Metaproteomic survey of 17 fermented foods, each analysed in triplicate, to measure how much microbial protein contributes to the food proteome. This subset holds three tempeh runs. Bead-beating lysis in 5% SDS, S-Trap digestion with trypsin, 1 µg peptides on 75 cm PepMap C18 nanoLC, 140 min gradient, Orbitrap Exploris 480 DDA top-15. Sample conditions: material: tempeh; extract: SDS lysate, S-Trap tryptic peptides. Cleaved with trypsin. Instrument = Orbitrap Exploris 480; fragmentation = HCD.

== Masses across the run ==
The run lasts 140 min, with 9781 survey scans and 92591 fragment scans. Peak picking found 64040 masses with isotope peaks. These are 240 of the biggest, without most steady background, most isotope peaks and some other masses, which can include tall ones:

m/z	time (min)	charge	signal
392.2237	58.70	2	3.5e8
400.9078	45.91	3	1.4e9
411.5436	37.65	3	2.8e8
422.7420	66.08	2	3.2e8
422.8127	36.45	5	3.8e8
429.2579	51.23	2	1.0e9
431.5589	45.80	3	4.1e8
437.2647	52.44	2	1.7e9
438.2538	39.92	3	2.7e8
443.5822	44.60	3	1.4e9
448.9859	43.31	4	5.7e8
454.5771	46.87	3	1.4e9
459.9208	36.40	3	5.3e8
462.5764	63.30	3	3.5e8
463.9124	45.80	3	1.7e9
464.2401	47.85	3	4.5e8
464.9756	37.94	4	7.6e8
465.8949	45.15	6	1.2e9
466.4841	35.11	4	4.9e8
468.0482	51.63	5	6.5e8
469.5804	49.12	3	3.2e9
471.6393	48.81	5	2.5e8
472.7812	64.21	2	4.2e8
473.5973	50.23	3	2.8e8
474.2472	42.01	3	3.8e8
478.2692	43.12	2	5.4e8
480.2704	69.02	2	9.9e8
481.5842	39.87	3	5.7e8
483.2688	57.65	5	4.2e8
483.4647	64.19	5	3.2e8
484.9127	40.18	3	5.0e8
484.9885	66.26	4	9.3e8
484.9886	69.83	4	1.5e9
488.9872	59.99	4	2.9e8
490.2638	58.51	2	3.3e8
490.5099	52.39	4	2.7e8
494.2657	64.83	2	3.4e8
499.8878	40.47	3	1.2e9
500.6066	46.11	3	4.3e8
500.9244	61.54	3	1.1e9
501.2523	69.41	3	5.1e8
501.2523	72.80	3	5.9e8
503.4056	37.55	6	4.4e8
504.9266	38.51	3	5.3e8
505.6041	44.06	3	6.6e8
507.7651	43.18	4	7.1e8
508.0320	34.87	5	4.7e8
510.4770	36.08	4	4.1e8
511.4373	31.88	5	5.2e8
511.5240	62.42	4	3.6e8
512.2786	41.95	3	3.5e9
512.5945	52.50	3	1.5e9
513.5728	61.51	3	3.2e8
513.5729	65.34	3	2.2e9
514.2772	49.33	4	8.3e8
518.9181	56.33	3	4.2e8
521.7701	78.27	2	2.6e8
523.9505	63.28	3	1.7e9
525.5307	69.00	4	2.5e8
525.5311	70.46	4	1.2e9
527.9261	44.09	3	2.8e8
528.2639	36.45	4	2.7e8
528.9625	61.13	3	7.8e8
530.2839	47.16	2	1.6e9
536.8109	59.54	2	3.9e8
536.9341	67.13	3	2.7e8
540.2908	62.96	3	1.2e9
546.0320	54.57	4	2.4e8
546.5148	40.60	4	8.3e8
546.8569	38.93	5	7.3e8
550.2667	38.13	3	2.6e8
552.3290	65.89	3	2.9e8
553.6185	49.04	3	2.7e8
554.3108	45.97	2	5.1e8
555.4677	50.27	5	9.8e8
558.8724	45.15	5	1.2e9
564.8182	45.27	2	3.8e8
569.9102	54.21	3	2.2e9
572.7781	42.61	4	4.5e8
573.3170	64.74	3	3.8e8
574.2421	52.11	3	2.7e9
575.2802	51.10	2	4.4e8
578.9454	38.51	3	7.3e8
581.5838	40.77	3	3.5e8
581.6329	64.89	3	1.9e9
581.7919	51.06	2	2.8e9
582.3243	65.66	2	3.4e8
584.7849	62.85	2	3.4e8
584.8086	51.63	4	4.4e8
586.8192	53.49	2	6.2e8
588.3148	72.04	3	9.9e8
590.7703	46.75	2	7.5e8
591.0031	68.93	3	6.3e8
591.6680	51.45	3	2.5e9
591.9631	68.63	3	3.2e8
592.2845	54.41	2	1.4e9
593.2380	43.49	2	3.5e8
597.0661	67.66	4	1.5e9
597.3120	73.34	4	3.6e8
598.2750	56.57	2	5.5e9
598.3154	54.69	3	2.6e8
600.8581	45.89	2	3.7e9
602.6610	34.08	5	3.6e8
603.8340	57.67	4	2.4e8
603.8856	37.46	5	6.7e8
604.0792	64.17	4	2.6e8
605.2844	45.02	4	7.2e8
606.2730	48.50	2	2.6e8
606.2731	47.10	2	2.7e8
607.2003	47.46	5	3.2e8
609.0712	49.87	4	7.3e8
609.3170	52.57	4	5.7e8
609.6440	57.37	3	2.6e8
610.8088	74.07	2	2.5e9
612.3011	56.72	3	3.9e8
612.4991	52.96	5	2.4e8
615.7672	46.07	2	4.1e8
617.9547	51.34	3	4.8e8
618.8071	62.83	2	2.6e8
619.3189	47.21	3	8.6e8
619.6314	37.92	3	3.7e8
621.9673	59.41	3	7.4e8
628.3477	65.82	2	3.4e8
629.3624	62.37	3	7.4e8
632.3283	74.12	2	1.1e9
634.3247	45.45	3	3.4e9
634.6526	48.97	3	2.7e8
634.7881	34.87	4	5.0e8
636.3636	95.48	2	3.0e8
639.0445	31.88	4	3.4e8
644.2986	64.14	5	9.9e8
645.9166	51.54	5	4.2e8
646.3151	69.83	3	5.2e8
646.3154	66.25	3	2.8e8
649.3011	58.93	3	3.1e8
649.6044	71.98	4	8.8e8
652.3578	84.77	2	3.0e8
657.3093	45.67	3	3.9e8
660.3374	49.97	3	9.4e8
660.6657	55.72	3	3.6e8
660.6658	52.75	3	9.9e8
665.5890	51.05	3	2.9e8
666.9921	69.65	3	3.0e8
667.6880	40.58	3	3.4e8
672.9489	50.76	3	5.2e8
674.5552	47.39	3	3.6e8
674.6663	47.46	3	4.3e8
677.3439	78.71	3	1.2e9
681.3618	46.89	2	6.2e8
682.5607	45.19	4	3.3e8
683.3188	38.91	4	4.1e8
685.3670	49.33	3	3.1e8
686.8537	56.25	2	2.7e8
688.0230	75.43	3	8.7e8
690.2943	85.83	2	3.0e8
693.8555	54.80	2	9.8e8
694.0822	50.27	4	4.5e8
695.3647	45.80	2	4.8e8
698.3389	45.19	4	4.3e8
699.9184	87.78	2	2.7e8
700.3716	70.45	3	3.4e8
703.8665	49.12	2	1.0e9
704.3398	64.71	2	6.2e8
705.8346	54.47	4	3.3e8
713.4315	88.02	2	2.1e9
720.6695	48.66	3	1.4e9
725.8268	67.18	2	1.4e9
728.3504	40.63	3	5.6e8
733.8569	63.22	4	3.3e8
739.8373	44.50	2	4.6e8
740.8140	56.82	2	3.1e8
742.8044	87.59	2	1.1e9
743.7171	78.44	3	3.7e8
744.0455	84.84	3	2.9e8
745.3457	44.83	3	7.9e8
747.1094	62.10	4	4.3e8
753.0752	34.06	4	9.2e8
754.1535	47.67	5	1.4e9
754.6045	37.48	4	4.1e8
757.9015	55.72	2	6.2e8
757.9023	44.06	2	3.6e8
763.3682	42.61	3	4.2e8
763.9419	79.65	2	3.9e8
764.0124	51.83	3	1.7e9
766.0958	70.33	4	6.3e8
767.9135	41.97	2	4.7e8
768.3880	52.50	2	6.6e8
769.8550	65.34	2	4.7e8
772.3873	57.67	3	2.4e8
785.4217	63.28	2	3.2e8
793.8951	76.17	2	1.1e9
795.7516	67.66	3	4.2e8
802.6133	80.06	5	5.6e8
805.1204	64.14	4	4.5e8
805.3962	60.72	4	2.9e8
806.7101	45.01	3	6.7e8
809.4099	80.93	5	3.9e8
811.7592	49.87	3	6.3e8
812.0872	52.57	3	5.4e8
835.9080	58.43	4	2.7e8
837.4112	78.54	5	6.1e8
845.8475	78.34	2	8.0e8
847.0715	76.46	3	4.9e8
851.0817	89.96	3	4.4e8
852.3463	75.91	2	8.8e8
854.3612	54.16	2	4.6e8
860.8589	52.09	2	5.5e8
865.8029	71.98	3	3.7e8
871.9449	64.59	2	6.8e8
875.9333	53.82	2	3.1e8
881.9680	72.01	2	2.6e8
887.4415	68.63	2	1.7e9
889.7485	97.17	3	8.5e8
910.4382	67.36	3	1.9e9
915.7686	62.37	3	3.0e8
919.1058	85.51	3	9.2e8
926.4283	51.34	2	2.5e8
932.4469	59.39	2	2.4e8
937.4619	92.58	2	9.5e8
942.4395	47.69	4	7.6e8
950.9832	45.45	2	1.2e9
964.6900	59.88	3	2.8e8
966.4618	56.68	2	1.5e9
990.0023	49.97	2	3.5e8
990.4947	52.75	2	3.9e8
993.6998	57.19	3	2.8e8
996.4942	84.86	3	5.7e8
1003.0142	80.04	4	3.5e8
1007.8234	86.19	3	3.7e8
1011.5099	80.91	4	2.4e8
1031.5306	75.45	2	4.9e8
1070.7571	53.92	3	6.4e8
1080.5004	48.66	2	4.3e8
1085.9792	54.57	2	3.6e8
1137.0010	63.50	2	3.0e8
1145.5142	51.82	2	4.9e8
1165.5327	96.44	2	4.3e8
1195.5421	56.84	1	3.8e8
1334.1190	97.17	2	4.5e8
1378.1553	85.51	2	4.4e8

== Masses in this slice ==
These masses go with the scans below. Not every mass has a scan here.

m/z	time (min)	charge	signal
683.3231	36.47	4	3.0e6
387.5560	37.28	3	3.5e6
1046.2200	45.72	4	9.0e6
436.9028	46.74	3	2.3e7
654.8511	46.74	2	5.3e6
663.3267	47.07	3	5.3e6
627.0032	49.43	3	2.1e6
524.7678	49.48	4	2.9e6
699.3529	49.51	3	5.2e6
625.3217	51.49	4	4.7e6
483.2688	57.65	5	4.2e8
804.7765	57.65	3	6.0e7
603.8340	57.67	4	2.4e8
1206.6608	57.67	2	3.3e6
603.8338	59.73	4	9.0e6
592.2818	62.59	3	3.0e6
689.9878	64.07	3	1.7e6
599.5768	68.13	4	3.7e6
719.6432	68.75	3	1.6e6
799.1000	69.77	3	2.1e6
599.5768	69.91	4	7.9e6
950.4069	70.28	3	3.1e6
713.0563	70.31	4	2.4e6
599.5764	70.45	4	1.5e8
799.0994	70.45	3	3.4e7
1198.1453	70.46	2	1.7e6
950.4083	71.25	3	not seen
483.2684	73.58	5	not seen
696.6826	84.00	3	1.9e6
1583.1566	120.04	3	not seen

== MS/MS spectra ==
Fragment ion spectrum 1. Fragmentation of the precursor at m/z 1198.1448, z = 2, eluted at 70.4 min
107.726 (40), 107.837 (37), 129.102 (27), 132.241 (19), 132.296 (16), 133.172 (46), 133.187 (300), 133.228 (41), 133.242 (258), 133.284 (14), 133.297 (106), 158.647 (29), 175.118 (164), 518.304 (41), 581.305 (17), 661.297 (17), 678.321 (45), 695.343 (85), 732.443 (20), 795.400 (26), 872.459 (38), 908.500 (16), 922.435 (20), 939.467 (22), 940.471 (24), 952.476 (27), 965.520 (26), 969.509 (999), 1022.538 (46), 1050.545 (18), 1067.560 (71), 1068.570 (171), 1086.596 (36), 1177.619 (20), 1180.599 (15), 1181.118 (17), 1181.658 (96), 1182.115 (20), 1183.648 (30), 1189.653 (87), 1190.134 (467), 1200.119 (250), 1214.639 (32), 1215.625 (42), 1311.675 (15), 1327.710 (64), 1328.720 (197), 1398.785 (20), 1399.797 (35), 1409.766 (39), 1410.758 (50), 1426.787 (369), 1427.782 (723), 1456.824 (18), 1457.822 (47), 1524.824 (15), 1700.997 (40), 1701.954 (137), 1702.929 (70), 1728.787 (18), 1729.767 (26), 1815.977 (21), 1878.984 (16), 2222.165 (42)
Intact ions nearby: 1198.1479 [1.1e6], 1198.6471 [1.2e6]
Match: (pyro)-QIKNNNPFKFLVPPQESQKR (prob. 0.99)
Peak assignments:
y1 175.12
y4 518.30
b5 581.31
b6-NH3 678.32
b6 695.34
internal PFKFLV 732.44
y7 872.46
b8-NH3 922.44
b8 939.47
b8 M+1 940.47
y8-NH3 952.48
y8 969.51
b9-NH3 1050.55
b9 1067.56
y9 1068.57
y10 1181.66
b10 1214.64
b11 1327.71
y11 1328.72
a12 1398.79
b12-NH3 1409.77
b12-NH3 M+1 1410.76
b12 1426.79
y12 1456.82

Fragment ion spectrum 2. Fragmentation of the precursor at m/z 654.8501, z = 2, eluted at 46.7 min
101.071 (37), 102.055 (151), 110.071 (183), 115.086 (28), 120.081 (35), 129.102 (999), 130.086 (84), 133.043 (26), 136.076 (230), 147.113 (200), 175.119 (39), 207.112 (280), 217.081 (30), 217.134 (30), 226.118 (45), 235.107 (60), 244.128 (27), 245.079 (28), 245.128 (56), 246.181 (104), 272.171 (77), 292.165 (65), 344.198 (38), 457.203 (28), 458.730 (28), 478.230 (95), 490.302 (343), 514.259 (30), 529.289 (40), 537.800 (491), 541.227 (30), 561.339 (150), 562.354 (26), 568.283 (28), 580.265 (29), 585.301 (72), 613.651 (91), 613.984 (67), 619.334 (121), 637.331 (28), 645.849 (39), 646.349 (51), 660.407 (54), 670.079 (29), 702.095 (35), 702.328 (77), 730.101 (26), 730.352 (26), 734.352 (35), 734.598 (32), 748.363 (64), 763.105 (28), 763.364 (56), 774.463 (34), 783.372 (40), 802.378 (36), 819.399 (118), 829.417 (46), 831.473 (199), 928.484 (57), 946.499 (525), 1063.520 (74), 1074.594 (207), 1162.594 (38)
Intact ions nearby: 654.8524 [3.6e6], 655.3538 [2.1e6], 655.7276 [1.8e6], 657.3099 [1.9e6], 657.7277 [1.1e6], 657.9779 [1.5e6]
Match: AYKDGNVAPFVK (prob. 0.99)
Peak assignments:
imm(F) 120.08
y1-H2O 129.10
y1-NH3 130.09
imm(Y) 136.08
y1 147.11
a2 207.11
internal PF-CO 217.13
b2 235.11
internal KD 244.13
internal PF 245.13
y2 246.18
internal YK 292.17
internal PFV 344.20
b9(2+) 458.73
b4 478.23
y4 490.30
y10-NH3(2+) 529.29
y10(2+) 537.80
y5 561.34
y11(2+) 619.33
p-H2O(2+) 645.85
p-H2O(2+) M+1 646.35
y6 660.41
b7-H2O 730.35
b7 748.36
b8-NH3 802.38
b8 819.40
y8 831.47
y9-H2O 928.48
y9 946.50
b10 1063.52
y10 1074.59
b11 1162.59

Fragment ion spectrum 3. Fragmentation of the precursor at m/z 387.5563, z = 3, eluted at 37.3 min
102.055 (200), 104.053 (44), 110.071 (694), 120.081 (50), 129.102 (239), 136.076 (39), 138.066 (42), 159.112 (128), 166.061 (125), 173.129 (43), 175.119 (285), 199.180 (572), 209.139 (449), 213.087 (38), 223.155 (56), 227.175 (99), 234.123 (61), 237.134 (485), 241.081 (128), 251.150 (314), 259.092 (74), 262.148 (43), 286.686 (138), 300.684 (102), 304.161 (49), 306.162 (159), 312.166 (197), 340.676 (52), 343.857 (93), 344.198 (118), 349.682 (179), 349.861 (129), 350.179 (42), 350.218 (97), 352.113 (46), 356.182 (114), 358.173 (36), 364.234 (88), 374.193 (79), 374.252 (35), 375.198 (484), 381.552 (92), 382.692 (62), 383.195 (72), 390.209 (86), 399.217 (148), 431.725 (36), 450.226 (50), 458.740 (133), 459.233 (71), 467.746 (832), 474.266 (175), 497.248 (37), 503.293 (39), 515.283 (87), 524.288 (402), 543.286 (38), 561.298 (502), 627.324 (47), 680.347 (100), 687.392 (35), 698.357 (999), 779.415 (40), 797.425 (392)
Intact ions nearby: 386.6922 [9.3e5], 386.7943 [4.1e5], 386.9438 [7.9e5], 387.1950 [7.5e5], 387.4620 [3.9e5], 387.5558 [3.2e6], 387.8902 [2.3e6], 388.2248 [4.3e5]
Match: LLHVHSVAER (prob. 0.99)
Peak assignments:
imm(E) 102.06
imm(H) 110.07
y1 175.12
a2 199.18
internal HV-CO 209.14
internal LH-CO 223.16
b2 227.18
internal HV 237.13
internal LH 251.15
b5(2+) 300.68
y2 304.16
y8(3+) 312.17
y6-H2O(2+) 340.68
b6(2+) 344.20
y6(2+) 349.68
y9(3+) 349.86
internal LHV 350.22
y3-NH3 358.17
b3 364.23
internal HVH 374.19
y3 375.20
p-H2O(3+) 381.55
y7-H2O(2+) 390.21
y7(2+) 399.22
y8-H2O(2+) 458.74
y8-NH3(2+) 459.23
y8(2+) 467.75
y4 474.27
y9-H2O(2+) 515.28
y9(2+) 524.29
y5-H2O 543.29
y5 561.30
y6-H2O 680.35
b6 687.39
y6 698.36
y7-H2O 779.42
y7 797.43

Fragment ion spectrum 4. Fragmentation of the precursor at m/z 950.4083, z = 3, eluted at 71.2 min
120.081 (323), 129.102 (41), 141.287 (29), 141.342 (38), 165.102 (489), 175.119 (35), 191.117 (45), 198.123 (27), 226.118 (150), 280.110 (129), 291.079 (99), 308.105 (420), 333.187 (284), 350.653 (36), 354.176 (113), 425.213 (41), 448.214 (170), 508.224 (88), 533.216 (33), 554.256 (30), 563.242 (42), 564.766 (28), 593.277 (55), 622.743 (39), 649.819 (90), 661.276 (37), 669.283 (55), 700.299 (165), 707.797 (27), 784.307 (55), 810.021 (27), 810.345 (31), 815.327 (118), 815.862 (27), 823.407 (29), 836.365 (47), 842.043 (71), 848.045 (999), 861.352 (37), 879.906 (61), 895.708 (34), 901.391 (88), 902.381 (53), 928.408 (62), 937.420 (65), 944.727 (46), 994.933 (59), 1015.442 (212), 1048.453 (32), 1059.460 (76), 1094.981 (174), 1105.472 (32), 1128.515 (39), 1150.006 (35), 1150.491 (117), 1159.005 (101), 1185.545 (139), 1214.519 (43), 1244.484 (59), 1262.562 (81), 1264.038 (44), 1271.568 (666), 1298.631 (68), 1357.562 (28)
Match: FC(cam)PQQAEDDKC(cam)GDIGISIDHDDGTR (prob. 0.99)
Peak assignments:
imm(F) 120.08
y1 175.12
internal PQ-CO 198.12
internal PQ 226.12
a2 280.11
b2 308.11
y3 333.19
y6(2+) 350.65
internal PQQ 354.18
internal PQQA 425.21
y4 448.21
y9(2+) 508.22
b4 533.22
internal PQQAE 554.26
y5 563.24
y10(2+) 564.77
y11(2+) 593.28
y12(2+) 649.82
b5 661.28
internal PQQAED 669.28
y6 700.30
y7 815.33
y15(2+) 815.86
y23(3+) 848.05
b7 861.35
y16(2+) 879.91
y8 928.41
y17(2+) 937.42
p-NH3(3+) 944.73
y18(2+) 994.93
y9 1015.44
y19(2+) 1059.46
y20(2+) 1094.98
y21-H2O(2+) 1150.01
y21-NH3(2+) 1150.49
y21(2+) 1159.01
y11 1185.55
y22-NH3(2+) 1214.52
y23-H2O(2+) 1262.56
y23(2+) 1271.57
y12 1298.63

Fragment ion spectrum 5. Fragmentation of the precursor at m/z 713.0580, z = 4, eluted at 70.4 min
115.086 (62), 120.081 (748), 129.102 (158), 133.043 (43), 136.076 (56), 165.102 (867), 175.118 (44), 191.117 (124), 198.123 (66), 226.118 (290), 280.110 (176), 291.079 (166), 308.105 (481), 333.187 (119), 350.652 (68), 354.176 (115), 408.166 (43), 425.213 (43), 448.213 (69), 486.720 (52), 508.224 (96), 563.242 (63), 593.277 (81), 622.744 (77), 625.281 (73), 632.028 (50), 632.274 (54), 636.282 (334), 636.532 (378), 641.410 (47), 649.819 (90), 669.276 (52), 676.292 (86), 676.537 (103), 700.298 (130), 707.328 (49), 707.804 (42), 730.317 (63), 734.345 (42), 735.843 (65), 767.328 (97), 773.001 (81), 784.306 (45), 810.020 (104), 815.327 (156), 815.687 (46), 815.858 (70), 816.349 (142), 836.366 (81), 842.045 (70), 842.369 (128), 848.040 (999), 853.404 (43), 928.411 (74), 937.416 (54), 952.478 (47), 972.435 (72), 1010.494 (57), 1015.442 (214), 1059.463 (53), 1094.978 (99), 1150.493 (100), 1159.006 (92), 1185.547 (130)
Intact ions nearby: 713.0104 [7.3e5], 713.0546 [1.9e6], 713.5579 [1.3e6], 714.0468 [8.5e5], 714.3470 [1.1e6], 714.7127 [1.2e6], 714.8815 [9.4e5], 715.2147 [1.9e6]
Same neutral mass as scan 4, in a different charge state. The peaks in common include that scan's y11, y11(2+), y12(2+), y15(2+), y17(2+), y20(2+), y21(2+) and y23(3+).
Match: FC(cam)PQQAEDDKC(cam)GDIGISIDHDDGTR (prob. 0.99)
Peak assignments:
imm(F) 120.08
imm(C(cam)) 133.04
y1 175.12
internal PQ-CO 198.12
internal PQ 226.12
a2 280.11
b2 308.11
y3 333.19
y6(2+) 350.65
internal PQQ 354.18
y7(2+) 408.17
internal PQQA 425.21
y4 448.21
y9(2+) 508.22
y5 563.24
y11(2+) 593.28
y17(3+) 625.28
y23(4+) 636.28
y23(4+) M+1 636.53
y12(2+) 649.82
y24(4+) 676.29
y24(4+) M+1 676.54
y6 700.30
y13(2+) 707.33
y20(3+) 730.32
y14(2+) 735.84
y21(3+) 773.00
y7 815.33
y22(3+) 815.69
y15(2+) 815.86
y23(3+) 848.04
y8 928.41
y17(2+) 937.42
y9 1015.44
y20(2+) 1094.98
y21-NH3(2+) 1150.49
y21(2+) 1159.01
y11 1185.55

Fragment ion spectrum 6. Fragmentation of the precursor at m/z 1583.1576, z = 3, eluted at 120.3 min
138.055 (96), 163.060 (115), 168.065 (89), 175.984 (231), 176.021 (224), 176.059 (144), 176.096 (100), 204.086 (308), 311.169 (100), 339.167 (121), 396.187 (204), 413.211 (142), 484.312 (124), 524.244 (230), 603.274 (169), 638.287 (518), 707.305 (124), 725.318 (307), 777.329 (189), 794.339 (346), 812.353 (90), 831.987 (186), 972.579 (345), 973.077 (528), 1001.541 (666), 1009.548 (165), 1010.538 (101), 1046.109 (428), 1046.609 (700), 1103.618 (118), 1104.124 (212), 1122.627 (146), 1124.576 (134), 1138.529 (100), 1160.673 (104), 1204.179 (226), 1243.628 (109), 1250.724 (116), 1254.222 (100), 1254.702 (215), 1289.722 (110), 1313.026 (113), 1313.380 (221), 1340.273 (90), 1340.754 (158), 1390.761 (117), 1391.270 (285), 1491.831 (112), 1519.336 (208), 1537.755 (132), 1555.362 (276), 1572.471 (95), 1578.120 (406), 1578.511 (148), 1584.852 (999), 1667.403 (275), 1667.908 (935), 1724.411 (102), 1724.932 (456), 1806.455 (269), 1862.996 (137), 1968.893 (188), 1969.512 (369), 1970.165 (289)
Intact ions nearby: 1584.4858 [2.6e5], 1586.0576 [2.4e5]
Match: unidentified

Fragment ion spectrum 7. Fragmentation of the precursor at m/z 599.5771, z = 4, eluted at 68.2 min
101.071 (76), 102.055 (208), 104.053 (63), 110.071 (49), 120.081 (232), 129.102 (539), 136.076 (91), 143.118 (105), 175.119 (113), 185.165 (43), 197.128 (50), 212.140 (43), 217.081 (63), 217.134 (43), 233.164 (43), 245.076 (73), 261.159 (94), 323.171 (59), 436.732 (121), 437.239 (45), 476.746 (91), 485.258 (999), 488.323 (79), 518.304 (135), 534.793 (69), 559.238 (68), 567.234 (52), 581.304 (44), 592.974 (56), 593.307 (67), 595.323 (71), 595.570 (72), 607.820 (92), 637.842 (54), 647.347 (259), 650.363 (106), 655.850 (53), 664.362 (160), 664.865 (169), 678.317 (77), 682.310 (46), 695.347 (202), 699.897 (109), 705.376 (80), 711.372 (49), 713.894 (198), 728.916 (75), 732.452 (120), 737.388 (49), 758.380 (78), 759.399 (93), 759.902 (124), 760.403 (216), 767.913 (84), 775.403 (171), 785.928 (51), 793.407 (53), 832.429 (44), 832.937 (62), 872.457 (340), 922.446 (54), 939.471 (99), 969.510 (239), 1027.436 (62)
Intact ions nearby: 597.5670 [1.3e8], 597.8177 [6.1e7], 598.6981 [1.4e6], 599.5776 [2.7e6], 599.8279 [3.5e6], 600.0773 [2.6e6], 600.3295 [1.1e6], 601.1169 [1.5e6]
The same neutral mass as scan 1, in a different charge state, but 2 min earlier. Recurring here: scan 1's b5, b6, b8, y1, y4, y7 and y8.
Match: (pyro)-QIKNNNPFKFLVPPQESQKR (prob. 0.99)
Peak assignments:
imm(Q) 101.07
imm(E) 102.06
imm(F) 120.08
y1 175.12
a2 197.13
internal ES 217.08
internal FL-CO 233.16
internal FL 261.16
internal PPQ 323.17
y7(2+) 436.73
y8-NH3(2+) 476.75
y8(2+) 485.26
internal KFLV 488.32
y4 518.30
y9(2+) 534.79
b5 581.30
p-NH3(4+) 595.32
p-NH3(4+) M+1 595.57
b10(2+) 607.82
y5 647.35
b11-NH3(2+) 655.85
b11(2+) 664.36
y11(2+) 664.87
b6-NH3 678.32
b6 695.35
b12-NH3(2+) 705.38
b12(2+) 713.89
y12(2+) 728.92
y6-NH3 758.38
y6 775.40
y7 872.46
b8-NH3 922.45
b8 939.47
y8 969.51

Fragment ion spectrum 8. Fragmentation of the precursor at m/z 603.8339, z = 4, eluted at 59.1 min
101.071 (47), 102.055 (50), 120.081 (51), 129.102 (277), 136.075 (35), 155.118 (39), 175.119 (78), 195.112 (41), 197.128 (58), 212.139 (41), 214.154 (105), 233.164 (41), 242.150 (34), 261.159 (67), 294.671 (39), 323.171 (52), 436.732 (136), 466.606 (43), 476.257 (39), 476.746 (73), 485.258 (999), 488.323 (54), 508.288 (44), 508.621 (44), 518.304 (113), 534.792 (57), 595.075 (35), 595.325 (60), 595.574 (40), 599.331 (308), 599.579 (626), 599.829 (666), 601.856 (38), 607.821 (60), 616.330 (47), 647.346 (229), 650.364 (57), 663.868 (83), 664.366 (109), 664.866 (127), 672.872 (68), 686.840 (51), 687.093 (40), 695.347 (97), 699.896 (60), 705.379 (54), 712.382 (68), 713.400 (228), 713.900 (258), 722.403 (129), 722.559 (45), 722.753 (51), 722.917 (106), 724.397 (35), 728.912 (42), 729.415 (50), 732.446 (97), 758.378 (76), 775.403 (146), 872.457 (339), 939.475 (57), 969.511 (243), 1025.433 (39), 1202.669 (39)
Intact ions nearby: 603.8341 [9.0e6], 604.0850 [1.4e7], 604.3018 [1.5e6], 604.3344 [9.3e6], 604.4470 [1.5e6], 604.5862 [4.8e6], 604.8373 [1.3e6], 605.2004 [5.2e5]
Against scan 7, this peptide measures about 17.03 Da heavier. Recurring here: that scan's y6, y7, y7(2+), y8, y8(2+), y9(2+), y11(2+) and y12(2+). Shifted by that mass, divided by the ion's charge: scan 7's b10(2+) to 616.33, b11(2+) to 672.87, b12(2+) to 722.40.
Match: QIKNNNPFKFLVPPQESQKR (prob. 0.99)
Peak assignments:
a1 101.07
imm(E) 102.06
imm(F) 120.08
y1 175.12
internal PP 195.11
internal VP 197.13
a2 214.15
internal FL-CO 233.16
b2 242.15
internal FL 261.16
internal PPQ 323.17
y7(2+) 436.73
y8-H2O(2+) 476.26
y8-NH3(2+) 476.75
y8(2+) 485.26
internal KFLV 488.32
y4 518.30
y9(2+) 534.79
p-H2O(4+) 599.33
p-NH3(4+) 599.58
p-NH3(4+) M+1 599.83
b10-NH3(2+) 607.82
b10(2+) 616.33
y5 647.35
b11-H2O(2+) 663.87
b11-NH3(2+) 664.37
y11(2+) 664.87
b11(2+) 672.87
b6-NH3 695.35
b12-H2O(2+) 713.40
b12-NH3(2+) 713.90
b12(2+) 722.40
y18(3+) 724.40
y12(2+) 728.91
y12(2+) M+1 729.42
internal PFKFLV 732.45
y6-NH3 758.38
y6 775.40
y7 872.46
b8-NH3 939.48
y8 969.51

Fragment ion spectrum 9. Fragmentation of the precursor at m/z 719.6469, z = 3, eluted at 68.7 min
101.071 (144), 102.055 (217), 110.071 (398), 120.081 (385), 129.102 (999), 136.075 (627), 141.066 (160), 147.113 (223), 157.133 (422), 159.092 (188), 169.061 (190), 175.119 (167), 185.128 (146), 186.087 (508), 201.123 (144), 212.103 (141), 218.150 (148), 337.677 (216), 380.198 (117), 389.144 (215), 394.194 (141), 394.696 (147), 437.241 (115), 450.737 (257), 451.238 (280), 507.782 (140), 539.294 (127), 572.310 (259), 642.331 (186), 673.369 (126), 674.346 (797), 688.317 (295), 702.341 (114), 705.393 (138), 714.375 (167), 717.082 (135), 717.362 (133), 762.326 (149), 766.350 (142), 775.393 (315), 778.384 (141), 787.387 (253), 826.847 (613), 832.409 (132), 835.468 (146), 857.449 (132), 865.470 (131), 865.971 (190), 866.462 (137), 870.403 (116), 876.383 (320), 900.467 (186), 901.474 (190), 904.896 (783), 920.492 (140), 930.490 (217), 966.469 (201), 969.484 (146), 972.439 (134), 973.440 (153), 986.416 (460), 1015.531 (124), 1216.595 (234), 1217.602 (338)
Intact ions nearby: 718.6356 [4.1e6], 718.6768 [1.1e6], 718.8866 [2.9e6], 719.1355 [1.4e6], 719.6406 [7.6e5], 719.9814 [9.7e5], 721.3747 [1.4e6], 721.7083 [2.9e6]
Match: ANYGVEEMC(cam)RDQWNWAK (prob. 0.99)
Peak assignments:
imm(Q) 101.07
imm(E) 102.06
y1-H2O 129.10
imm(Y) 136.08
y1 147.11
imm(W) 159.09
b2-NH3 169.06
b2 186.09
y2-NH3 201.12
y2 218.15
b4-NH3 389.14
y11(2+) 762.33
y12(2+) 826.85
y6 832.41
y13(2+) 876.38
y14(2+) 904.90
y15(2+) 986.42
Another precursor seems to contribute: ALNDHHVLLEGTLLKPNMVTPGSQSAK, charge 4, m/z 718.38; its peaks: b2 185.13, y7 674.35, b6 688.32, y8 775.39, b7 787.39, b8 900.47, y12 1216.60

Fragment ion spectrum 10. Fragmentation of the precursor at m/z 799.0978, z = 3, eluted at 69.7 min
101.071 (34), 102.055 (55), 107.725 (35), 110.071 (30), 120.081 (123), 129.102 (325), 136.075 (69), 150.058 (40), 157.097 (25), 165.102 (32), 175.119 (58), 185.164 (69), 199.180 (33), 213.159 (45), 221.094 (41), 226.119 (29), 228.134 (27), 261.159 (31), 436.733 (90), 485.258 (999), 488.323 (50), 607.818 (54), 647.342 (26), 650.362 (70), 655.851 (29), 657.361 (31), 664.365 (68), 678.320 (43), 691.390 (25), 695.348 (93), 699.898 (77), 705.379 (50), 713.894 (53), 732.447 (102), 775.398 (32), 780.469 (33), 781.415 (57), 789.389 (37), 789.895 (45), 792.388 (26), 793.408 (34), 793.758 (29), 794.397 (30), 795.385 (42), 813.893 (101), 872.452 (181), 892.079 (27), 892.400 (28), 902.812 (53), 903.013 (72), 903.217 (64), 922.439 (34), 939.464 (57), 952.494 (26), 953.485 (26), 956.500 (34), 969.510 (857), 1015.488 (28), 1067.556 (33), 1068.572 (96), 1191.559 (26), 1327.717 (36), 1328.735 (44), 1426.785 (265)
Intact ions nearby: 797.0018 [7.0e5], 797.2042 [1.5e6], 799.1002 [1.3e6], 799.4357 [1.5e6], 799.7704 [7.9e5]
The same neutral mass as scan 1, in a different charge state. Shared peaks include that scan's b9, b11, b12, y1, y7, y8, y9 and y11.
Match: (pyro)-QIKNNNPFKFLVPPQESQKR (prob. 0.99)
Peak assignments:
imm(Q) 101.07
imm(E) 102.06
imm(F) 120.08
y1 175.12
internal LV-CO 185.16
internal LV 213.16
internal PQ 226.12
internal FL 261.16
y7(2+) 436.73
y8(2+) 485.26
internal KFLV 488.32
b10(2+) 607.82
y5 647.34
b11-NH3(2+) 655.85
b11(2+) 664.37
b6-NH3 678.32
b6 695.35
b12-NH3(2+) 705.38
b12(2+) 713.89
internal PFKFLV 732.45
y6 775.40
b7 792.39
y7 872.45
b8-NH3 922.44
b8 939.46
y8-NH3 952.49
y16-NH3(2+) 956.50
y8 969.51
b9 1067.56
y9 1068.57
b11 1327.72
y11 1328.74
b12 1426.79

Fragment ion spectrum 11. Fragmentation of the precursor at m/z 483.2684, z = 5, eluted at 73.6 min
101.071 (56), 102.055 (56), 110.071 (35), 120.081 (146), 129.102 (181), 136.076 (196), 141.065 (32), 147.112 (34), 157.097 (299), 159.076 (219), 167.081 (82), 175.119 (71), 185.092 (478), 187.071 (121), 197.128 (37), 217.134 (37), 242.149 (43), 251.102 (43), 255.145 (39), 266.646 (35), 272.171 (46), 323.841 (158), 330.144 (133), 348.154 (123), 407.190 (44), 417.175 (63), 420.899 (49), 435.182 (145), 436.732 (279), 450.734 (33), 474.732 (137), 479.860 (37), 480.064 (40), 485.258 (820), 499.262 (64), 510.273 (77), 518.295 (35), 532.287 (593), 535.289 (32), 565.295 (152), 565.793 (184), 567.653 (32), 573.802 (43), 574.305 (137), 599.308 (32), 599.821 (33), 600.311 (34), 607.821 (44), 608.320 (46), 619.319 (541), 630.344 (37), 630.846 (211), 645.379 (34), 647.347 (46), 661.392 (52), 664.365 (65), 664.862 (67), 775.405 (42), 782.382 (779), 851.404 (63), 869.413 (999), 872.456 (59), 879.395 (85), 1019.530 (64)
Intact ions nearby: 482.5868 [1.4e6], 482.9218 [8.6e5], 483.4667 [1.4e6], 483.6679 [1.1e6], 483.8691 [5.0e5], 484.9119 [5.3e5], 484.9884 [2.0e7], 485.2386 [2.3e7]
Same neutral mass as scan 8, in a different charge state, but 14 min later. Recurring here: scan 8's b2, y1, y5, y6, y7, y7(2+), y8(2+) and y11(2+).
Match: QIKNNNPFKFLVPPQESQKR (prob. 0.90)
Peak assignments:
a1 101.07
imm(E) 102.06
imm(F) 120.08
y1 175.12
b2 242.15
y8(3+) 323.84
y7(2+) 436.73
p-NH3(5+) 479.86
p-NH3(5+) M+1 480.06
y8(2+) 485.26
y14(3+) 567.65
b10-NH3(2+) 607.82
b10-NH3(2+) M+1 608.32
y5 647.35
b11-NH3(2+) 664.37
y11(2+) 664.86
y6 775.41
y7 872.46

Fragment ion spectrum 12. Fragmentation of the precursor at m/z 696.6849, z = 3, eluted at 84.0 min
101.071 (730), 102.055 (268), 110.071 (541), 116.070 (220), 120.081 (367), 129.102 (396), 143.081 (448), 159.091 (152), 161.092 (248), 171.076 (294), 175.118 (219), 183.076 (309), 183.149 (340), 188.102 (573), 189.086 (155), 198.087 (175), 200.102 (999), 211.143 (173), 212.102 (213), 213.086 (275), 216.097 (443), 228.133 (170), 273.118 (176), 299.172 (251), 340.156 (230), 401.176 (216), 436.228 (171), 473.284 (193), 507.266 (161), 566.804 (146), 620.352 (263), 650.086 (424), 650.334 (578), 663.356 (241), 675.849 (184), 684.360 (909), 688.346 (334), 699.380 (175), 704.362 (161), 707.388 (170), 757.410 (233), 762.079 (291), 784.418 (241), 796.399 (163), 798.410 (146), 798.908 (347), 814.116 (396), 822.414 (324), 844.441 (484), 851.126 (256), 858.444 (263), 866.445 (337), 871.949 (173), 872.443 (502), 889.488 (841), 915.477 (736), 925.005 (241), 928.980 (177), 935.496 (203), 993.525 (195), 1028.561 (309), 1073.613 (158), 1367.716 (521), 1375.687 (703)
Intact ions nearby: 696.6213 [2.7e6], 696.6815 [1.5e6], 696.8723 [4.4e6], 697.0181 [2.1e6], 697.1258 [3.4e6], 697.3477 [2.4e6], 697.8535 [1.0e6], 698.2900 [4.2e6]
Match: AQISNAQPDDLIDFYHLK (prob. 0.90)
Peak assignments:
imm(Q) 101.07
imm(H) 110.07
imm(F) 120.08
y1-H2O 129.10
b2-NH3 183.08
b2 200.10
y11(2+) 688.35
y5 707.39
y6 822.41
y7 935.50
y11 1375.69
Another precursor seems to contribute: NTQGVAGLGHAPISLPNQLASHFGLQR, charge 4, m/z 696.62; its peaks: y1 175.12, b2 216.10, b4 401.18, y4 473.28, y5 620.35, y6 757.41, b9 798.41, y7 844.44, y8 915.48, y9 1028.56, y12 1367.72

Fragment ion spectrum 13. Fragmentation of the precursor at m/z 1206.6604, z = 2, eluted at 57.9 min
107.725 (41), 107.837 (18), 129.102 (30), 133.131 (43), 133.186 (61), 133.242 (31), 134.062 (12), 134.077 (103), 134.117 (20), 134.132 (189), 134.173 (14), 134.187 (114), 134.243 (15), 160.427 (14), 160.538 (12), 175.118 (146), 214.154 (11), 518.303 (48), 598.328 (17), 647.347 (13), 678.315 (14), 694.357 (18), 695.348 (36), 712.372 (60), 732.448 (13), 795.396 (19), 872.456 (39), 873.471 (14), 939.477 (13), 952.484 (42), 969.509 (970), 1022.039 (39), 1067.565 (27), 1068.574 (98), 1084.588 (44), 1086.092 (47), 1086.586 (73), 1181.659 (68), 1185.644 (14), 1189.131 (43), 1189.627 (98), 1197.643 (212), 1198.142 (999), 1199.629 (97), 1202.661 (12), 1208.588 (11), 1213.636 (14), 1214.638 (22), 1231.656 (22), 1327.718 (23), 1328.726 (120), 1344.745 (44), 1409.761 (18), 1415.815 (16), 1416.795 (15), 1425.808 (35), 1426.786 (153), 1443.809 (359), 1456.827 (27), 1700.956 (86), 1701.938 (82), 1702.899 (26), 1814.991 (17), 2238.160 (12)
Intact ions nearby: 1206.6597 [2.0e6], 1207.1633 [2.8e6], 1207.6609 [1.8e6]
Same neutral mass as scan 8, at another charge. Shared peaks include scan 8's y1, y4, y5, y7 and y8.
Match: QIKNNNPFKFLVPPQESQKR (prob. 0.99)
Peak assignments:
y1 175.12
a2 214.15
y4 518.30
b5 598.33
y5 647.35
b6-H2O 694.36
b6-NH3 695.35
b6 712.37
internal PFKFLV 732.45
y7 872.46
y8-NH3 952.48
y8 969.51
y17(2+) 1022.04
b9-NH3 1067.57
y9 1068.57
b9 1084.59
y18(2+) 1086.09
y18(2+) M+1 1086.59
y10 1181.66
p-H2O(2+) 1197.64
p-NH3(2+) 1198.14
b10-H2O 1213.64
b10-NH3 1214.64
b10 1231.66
b11-NH3 1327.72
y11 1328.73
b11 1344.75
a12 1415.82
b12-H2O 1425.81
b12-NH3 1426.79
b12 1443.81
y12 1456.83
y14 1700.96
y15 1814.99

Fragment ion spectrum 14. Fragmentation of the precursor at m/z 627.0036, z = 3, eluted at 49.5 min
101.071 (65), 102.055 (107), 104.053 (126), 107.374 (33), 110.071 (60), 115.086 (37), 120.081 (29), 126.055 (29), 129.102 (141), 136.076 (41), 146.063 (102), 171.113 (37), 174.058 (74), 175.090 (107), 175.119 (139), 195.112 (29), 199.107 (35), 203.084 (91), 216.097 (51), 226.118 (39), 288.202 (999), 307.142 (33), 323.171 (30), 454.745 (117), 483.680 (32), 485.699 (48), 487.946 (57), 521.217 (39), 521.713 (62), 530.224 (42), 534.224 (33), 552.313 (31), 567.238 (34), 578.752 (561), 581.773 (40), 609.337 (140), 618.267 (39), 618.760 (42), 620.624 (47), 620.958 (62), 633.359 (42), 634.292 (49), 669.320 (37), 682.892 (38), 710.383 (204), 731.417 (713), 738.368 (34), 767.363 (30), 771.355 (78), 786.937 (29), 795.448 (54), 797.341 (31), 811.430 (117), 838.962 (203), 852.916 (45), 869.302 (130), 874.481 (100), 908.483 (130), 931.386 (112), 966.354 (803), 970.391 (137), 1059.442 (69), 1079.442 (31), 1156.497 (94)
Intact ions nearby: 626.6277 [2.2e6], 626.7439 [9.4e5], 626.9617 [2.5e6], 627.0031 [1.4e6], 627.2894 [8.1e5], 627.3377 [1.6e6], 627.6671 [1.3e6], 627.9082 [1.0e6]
Match: MASQPVNNARPPTVQIR (prob. 0.99)
Peak assignments:
imm(Q) 101.07
imm(M) 104.05
a2 175.09
y1 175.12
b2 203.08
y2 288.20
y11(2+) 633.36
y12(2+) 682.89
y13(2+) 731.42
y14-NH3(2+) 786.94
y14(2+) 795.45
y15(2+) 838.96
y16(2+) 874.48

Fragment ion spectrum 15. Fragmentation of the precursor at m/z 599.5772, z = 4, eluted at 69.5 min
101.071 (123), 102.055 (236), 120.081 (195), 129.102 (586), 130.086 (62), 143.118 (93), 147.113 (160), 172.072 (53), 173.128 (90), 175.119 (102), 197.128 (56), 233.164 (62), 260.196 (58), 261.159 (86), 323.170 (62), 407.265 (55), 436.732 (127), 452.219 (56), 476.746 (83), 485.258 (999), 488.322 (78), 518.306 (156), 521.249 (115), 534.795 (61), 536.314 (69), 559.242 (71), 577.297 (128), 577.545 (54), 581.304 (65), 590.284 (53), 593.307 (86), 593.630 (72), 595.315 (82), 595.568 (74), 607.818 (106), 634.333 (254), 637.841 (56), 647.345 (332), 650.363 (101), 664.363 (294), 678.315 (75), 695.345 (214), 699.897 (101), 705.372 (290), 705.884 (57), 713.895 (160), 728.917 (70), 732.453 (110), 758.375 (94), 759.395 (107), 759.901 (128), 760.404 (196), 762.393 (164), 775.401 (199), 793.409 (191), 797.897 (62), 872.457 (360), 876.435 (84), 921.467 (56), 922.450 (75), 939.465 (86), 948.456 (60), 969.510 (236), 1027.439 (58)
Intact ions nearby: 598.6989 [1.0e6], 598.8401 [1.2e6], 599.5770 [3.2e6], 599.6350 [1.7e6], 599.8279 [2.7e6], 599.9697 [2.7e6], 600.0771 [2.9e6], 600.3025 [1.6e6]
Same precursor as scan 7. The peaks in common include that scan's y5, y6, y7, y7(2+), y8, y8(2+), y9(2+) and y12(2+).
Match: (pyro)-QIKNNNPFKFLVPPQESQKR (prob. 0.99)
Peak assignments:
imm(Q) 101.07
imm(E) 102.06
imm(F) 120.08
y1 175.12
a2 197.13
internal FL-CO 233.16
internal FL 261.16
internal PPQ 323.17
internal LVPP 407.27
y7(2+) 436.73
y8-NH3(2+) 476.75
y8(2+) 485.26
internal KFLV 488.32
y4 518.31
y9(2+) 534.80
b5 581.30
p-NH3(4+) 595.32
p-NH3(4+) M+1 595.57
b10(2+) 607.82
y5 647.35
b11(2+) 664.36
b6-NH3 678.32
b6 695.35
b12(2+) 713.90
y12(2+) 728.92
y6-NH3 758.38
y6 775.40
y7 872.46
b8 939.47
y8 969.51

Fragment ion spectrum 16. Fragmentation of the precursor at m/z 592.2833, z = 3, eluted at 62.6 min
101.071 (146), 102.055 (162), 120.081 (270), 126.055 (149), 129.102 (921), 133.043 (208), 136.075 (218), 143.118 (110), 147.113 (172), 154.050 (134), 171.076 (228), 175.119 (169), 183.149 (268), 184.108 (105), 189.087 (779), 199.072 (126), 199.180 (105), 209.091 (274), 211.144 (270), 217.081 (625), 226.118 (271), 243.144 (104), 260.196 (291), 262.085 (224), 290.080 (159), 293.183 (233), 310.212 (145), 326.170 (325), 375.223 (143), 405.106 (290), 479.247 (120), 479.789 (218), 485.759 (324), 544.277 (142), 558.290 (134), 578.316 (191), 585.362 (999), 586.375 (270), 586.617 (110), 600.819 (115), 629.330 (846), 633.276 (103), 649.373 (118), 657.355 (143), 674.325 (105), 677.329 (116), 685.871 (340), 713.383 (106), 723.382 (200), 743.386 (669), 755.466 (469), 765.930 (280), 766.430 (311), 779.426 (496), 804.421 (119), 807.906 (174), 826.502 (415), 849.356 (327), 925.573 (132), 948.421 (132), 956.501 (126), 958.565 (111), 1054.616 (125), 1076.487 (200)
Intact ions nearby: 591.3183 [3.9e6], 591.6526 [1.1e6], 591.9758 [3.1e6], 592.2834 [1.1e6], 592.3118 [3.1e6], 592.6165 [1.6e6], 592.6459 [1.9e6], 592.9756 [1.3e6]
Match: C(cam)EDIGIQIDDDGIRR (prob. 0.99)
Peak assignments:
imm(Q) 101.07
imm(E) 102.06
a1 133.04
y1 175.12
a2 262.09
b2 290.08
b3 405.11
y9(2+) 544.28
y10(2+) 600.82
y11(2+) 629.33
y12(2+) 685.87
y13(2+) 743.39
y14(2+) 807.91

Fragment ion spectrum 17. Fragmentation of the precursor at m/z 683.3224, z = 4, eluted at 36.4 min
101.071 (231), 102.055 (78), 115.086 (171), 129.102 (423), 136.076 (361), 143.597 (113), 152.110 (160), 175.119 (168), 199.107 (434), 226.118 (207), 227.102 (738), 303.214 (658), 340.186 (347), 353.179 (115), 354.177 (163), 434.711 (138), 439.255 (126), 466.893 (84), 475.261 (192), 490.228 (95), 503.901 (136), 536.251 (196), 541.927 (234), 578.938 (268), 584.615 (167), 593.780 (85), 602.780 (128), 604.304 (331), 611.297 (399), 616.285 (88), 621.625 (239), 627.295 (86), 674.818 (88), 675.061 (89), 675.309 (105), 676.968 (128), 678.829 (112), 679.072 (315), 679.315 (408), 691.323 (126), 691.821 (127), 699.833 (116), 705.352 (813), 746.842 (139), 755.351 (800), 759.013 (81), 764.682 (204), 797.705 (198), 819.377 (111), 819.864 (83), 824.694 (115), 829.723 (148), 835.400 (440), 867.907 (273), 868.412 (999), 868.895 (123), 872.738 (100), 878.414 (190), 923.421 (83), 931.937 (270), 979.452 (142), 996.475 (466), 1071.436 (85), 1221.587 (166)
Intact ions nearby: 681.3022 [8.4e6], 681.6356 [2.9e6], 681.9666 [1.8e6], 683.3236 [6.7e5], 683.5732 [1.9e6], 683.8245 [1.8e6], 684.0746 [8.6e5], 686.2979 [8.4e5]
Match: YLINAQM(ox)ENGDFPQQEIMGVFNR (prob. 0.55)
Peak assignments:
imm(Q) 101.07
imm(Y) 136.08
y1 175.12
y10-NH3(2+) 602.78
y10(2+) 611.30
y14(2+) 819.38
b8 979.45
y10 1221.59

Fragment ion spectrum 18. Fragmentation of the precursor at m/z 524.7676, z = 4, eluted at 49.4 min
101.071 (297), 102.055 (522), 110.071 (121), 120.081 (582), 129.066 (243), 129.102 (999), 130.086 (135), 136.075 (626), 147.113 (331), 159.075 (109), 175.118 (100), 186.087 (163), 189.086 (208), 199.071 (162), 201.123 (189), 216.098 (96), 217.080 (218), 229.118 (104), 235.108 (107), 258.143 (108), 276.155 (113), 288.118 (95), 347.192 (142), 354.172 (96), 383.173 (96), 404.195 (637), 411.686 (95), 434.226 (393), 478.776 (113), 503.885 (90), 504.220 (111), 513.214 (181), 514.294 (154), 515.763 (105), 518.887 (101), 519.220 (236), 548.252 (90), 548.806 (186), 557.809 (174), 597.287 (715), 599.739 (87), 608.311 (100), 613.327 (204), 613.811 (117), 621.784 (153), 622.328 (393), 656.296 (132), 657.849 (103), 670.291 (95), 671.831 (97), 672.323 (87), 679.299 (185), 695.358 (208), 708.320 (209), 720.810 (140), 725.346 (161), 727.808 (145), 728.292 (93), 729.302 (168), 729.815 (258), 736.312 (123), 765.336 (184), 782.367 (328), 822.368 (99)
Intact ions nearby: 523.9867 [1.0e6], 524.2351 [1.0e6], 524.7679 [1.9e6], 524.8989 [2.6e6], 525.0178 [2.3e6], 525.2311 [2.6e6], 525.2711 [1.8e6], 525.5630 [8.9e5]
Match: TKEKLQDIASEAGQYSAEK (prob. 0.99)
Peak assignments:
imm(Q) 101.07
imm(E) 102.06
y1-H2O 129.10
y1-NH3 130.09
imm(Y) 136.08
y1 147.11
y2-H2O 258.14
y2 276.16
internal ASE 288.12
y3 347.19
y6-H2O(2+) 354.17
y7-NH3(2+) 383.17
y4 434.23
b8(2+) 478.78
b9(2+) 514.29
b10-H2O(2+) 548.81
b10(2+) 557.81
y5 597.29
b11-H2O(2+) 613.33
b11-NH3(2+) 613.81
b11(2+) 622.33
b12(2+) 657.85
y6-NH3 708.32
y6 725.35
y7-NH3 765.34
y7 782.37

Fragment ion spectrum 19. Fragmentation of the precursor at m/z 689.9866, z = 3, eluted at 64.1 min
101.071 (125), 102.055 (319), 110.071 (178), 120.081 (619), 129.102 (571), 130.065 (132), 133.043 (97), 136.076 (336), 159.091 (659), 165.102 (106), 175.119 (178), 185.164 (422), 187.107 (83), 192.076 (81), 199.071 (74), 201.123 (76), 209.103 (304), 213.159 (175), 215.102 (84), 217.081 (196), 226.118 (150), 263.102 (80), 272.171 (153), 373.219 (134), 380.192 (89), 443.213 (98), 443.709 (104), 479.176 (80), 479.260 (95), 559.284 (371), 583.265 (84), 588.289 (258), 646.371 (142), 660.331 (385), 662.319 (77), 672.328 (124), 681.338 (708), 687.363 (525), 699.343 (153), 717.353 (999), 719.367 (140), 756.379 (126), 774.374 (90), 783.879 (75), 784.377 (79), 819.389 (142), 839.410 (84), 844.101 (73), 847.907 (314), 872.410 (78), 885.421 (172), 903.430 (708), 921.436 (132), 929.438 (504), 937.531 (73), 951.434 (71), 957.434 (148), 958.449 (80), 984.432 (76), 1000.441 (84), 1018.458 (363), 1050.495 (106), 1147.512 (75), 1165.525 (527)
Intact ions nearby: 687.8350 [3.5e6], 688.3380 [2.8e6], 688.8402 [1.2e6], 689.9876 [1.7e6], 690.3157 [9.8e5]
Match: AHPGGPAVSEFDWGTGETPR (prob. 0.99)
Peak assignments:
imm(E) 102.06
imm(H) 110.07
imm(F) 120.08
imm(W) 159.09
y1 175.12
internal VS 187.11
internal SE-H2O 199.07
b2 209.10
internal SE 217.08
internal GPA 226.12
internal FD 263.10
y2 272.17
y3 373.22
internal PGGPA 380.19
b10-H2O(2+) 443.21
y8-NH3(2+) 443.71
internal SEFD 479.18
internal PGGPAV 479.26
y5 559.28
b12(2+) 583.27
b7 588.29
y6 660.33
b8 687.36
y7-H2O 699.34
y7 717.35
b9-H2O 756.38
b10-H2O 885.42
b10 903.43
y9-H2O 1000.44
y9 1018.46
b11 1050.50
b12-H2O 1147.51
b12 1165.53

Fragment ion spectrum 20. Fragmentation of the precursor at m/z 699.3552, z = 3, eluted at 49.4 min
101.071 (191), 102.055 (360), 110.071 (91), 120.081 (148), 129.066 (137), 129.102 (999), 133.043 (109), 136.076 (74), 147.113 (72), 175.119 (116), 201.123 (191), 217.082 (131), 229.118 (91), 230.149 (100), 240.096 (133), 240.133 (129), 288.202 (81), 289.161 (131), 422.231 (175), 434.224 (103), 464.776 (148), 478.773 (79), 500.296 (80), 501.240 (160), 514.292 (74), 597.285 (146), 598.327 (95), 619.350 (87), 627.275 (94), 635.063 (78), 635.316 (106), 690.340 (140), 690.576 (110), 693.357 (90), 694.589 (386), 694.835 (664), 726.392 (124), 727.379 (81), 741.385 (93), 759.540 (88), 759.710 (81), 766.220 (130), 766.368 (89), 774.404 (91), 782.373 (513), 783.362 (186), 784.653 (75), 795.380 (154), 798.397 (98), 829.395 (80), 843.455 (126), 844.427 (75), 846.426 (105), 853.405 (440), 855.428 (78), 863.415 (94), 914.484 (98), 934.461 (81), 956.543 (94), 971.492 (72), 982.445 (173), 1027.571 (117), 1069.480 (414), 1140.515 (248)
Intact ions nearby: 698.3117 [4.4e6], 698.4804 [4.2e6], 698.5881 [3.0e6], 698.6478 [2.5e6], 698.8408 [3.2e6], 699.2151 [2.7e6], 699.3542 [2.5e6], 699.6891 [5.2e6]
The same neutral mass as scan 18, in a different charge state and at about the same time. Shared peaks include scan 18's b8(2+), b9(2+), y1, y4, y5 and y7.
Match: TKEKLQDIASEAGQYSAEK (prob. 0.99)
Peak assignments:
imm(Q) 101.07
imm(E) 102.06
y1-H2O 129.10
imm(Y) 136.08
y1 147.11
b2 230.15
b7(2+) 422.23
y4 434.22
b8(2+) 478.77
b9(2+) 514.29
y5 597.29
p-H2O(3+) 693.36
b14-H2O(2+) 741.39
y7 782.37
b7 843.46
y8 853.41
b8 956.54
y9 982.45
b9 1027.57
y10 1069.48
y11 1140.52

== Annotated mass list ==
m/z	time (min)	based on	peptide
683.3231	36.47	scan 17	YLINAQM(ox)ENGDFPQQEIMGVFNR (uncertain)
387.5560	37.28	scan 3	LLHVHSVAER
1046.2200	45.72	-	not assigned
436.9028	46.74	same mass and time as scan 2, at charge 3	AYKDGNVAPFVK
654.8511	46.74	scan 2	AYKDGNVAPFVK
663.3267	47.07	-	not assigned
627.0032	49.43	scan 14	MASQPVNNARPPTVQIR
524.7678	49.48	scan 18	TKEKLQDIASEAGQYSAEK
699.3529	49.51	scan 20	TKEKLQDIASEAGQYSAEK
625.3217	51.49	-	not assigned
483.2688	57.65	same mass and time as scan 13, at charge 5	QIKNNNPFKFLVPPQESQKR
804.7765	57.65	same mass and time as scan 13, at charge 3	QIKNNNPFKFLVPPQESQKR
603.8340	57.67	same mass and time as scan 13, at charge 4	QIKNNNPFKFLVPPQESQKR
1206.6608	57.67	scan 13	QIKNNNPFKFLVPPQESQKR
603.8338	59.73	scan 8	QIKNNNPFKFLVPPQESQKR
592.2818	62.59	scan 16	C(cam)EDIGIQIDDDGIRR
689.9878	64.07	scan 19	AHPGGPAVSEFDWGTGETPR
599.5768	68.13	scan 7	(pyro)-QIKNNNPFKFLVPPQESQKR
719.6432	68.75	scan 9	ANYGVEEMC(cam)RDQWNWAK
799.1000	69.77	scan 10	(pyro)-QIKNNNPFKFLVPPQESQKR
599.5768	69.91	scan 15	(pyro)-QIKNNNPFKFLVPPQESQKR
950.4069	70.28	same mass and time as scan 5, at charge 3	FC(cam)PQQAEDDKC(cam)GDIGISIDHDDGTR
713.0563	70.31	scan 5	FC(cam)PQQAEDDKC(cam)GDIGISIDHDDGTR
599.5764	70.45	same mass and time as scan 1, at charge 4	(pyro)-QIKNNNPFKFLVPPQESQKR
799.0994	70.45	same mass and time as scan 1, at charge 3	(pyro)-QIKNNNPFKFLVPPQESQKR
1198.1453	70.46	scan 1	(pyro)-QIKNNNPFKFLVPPQESQKR
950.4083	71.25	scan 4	FC(cam)PQQAEDDKC(cam)GDIGISIDHDDGTR
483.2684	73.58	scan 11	QIKNNNPFKFLVPPQESQKR
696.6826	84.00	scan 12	AQISNAQPDDLIDFYHLK
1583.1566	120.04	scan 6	not assigned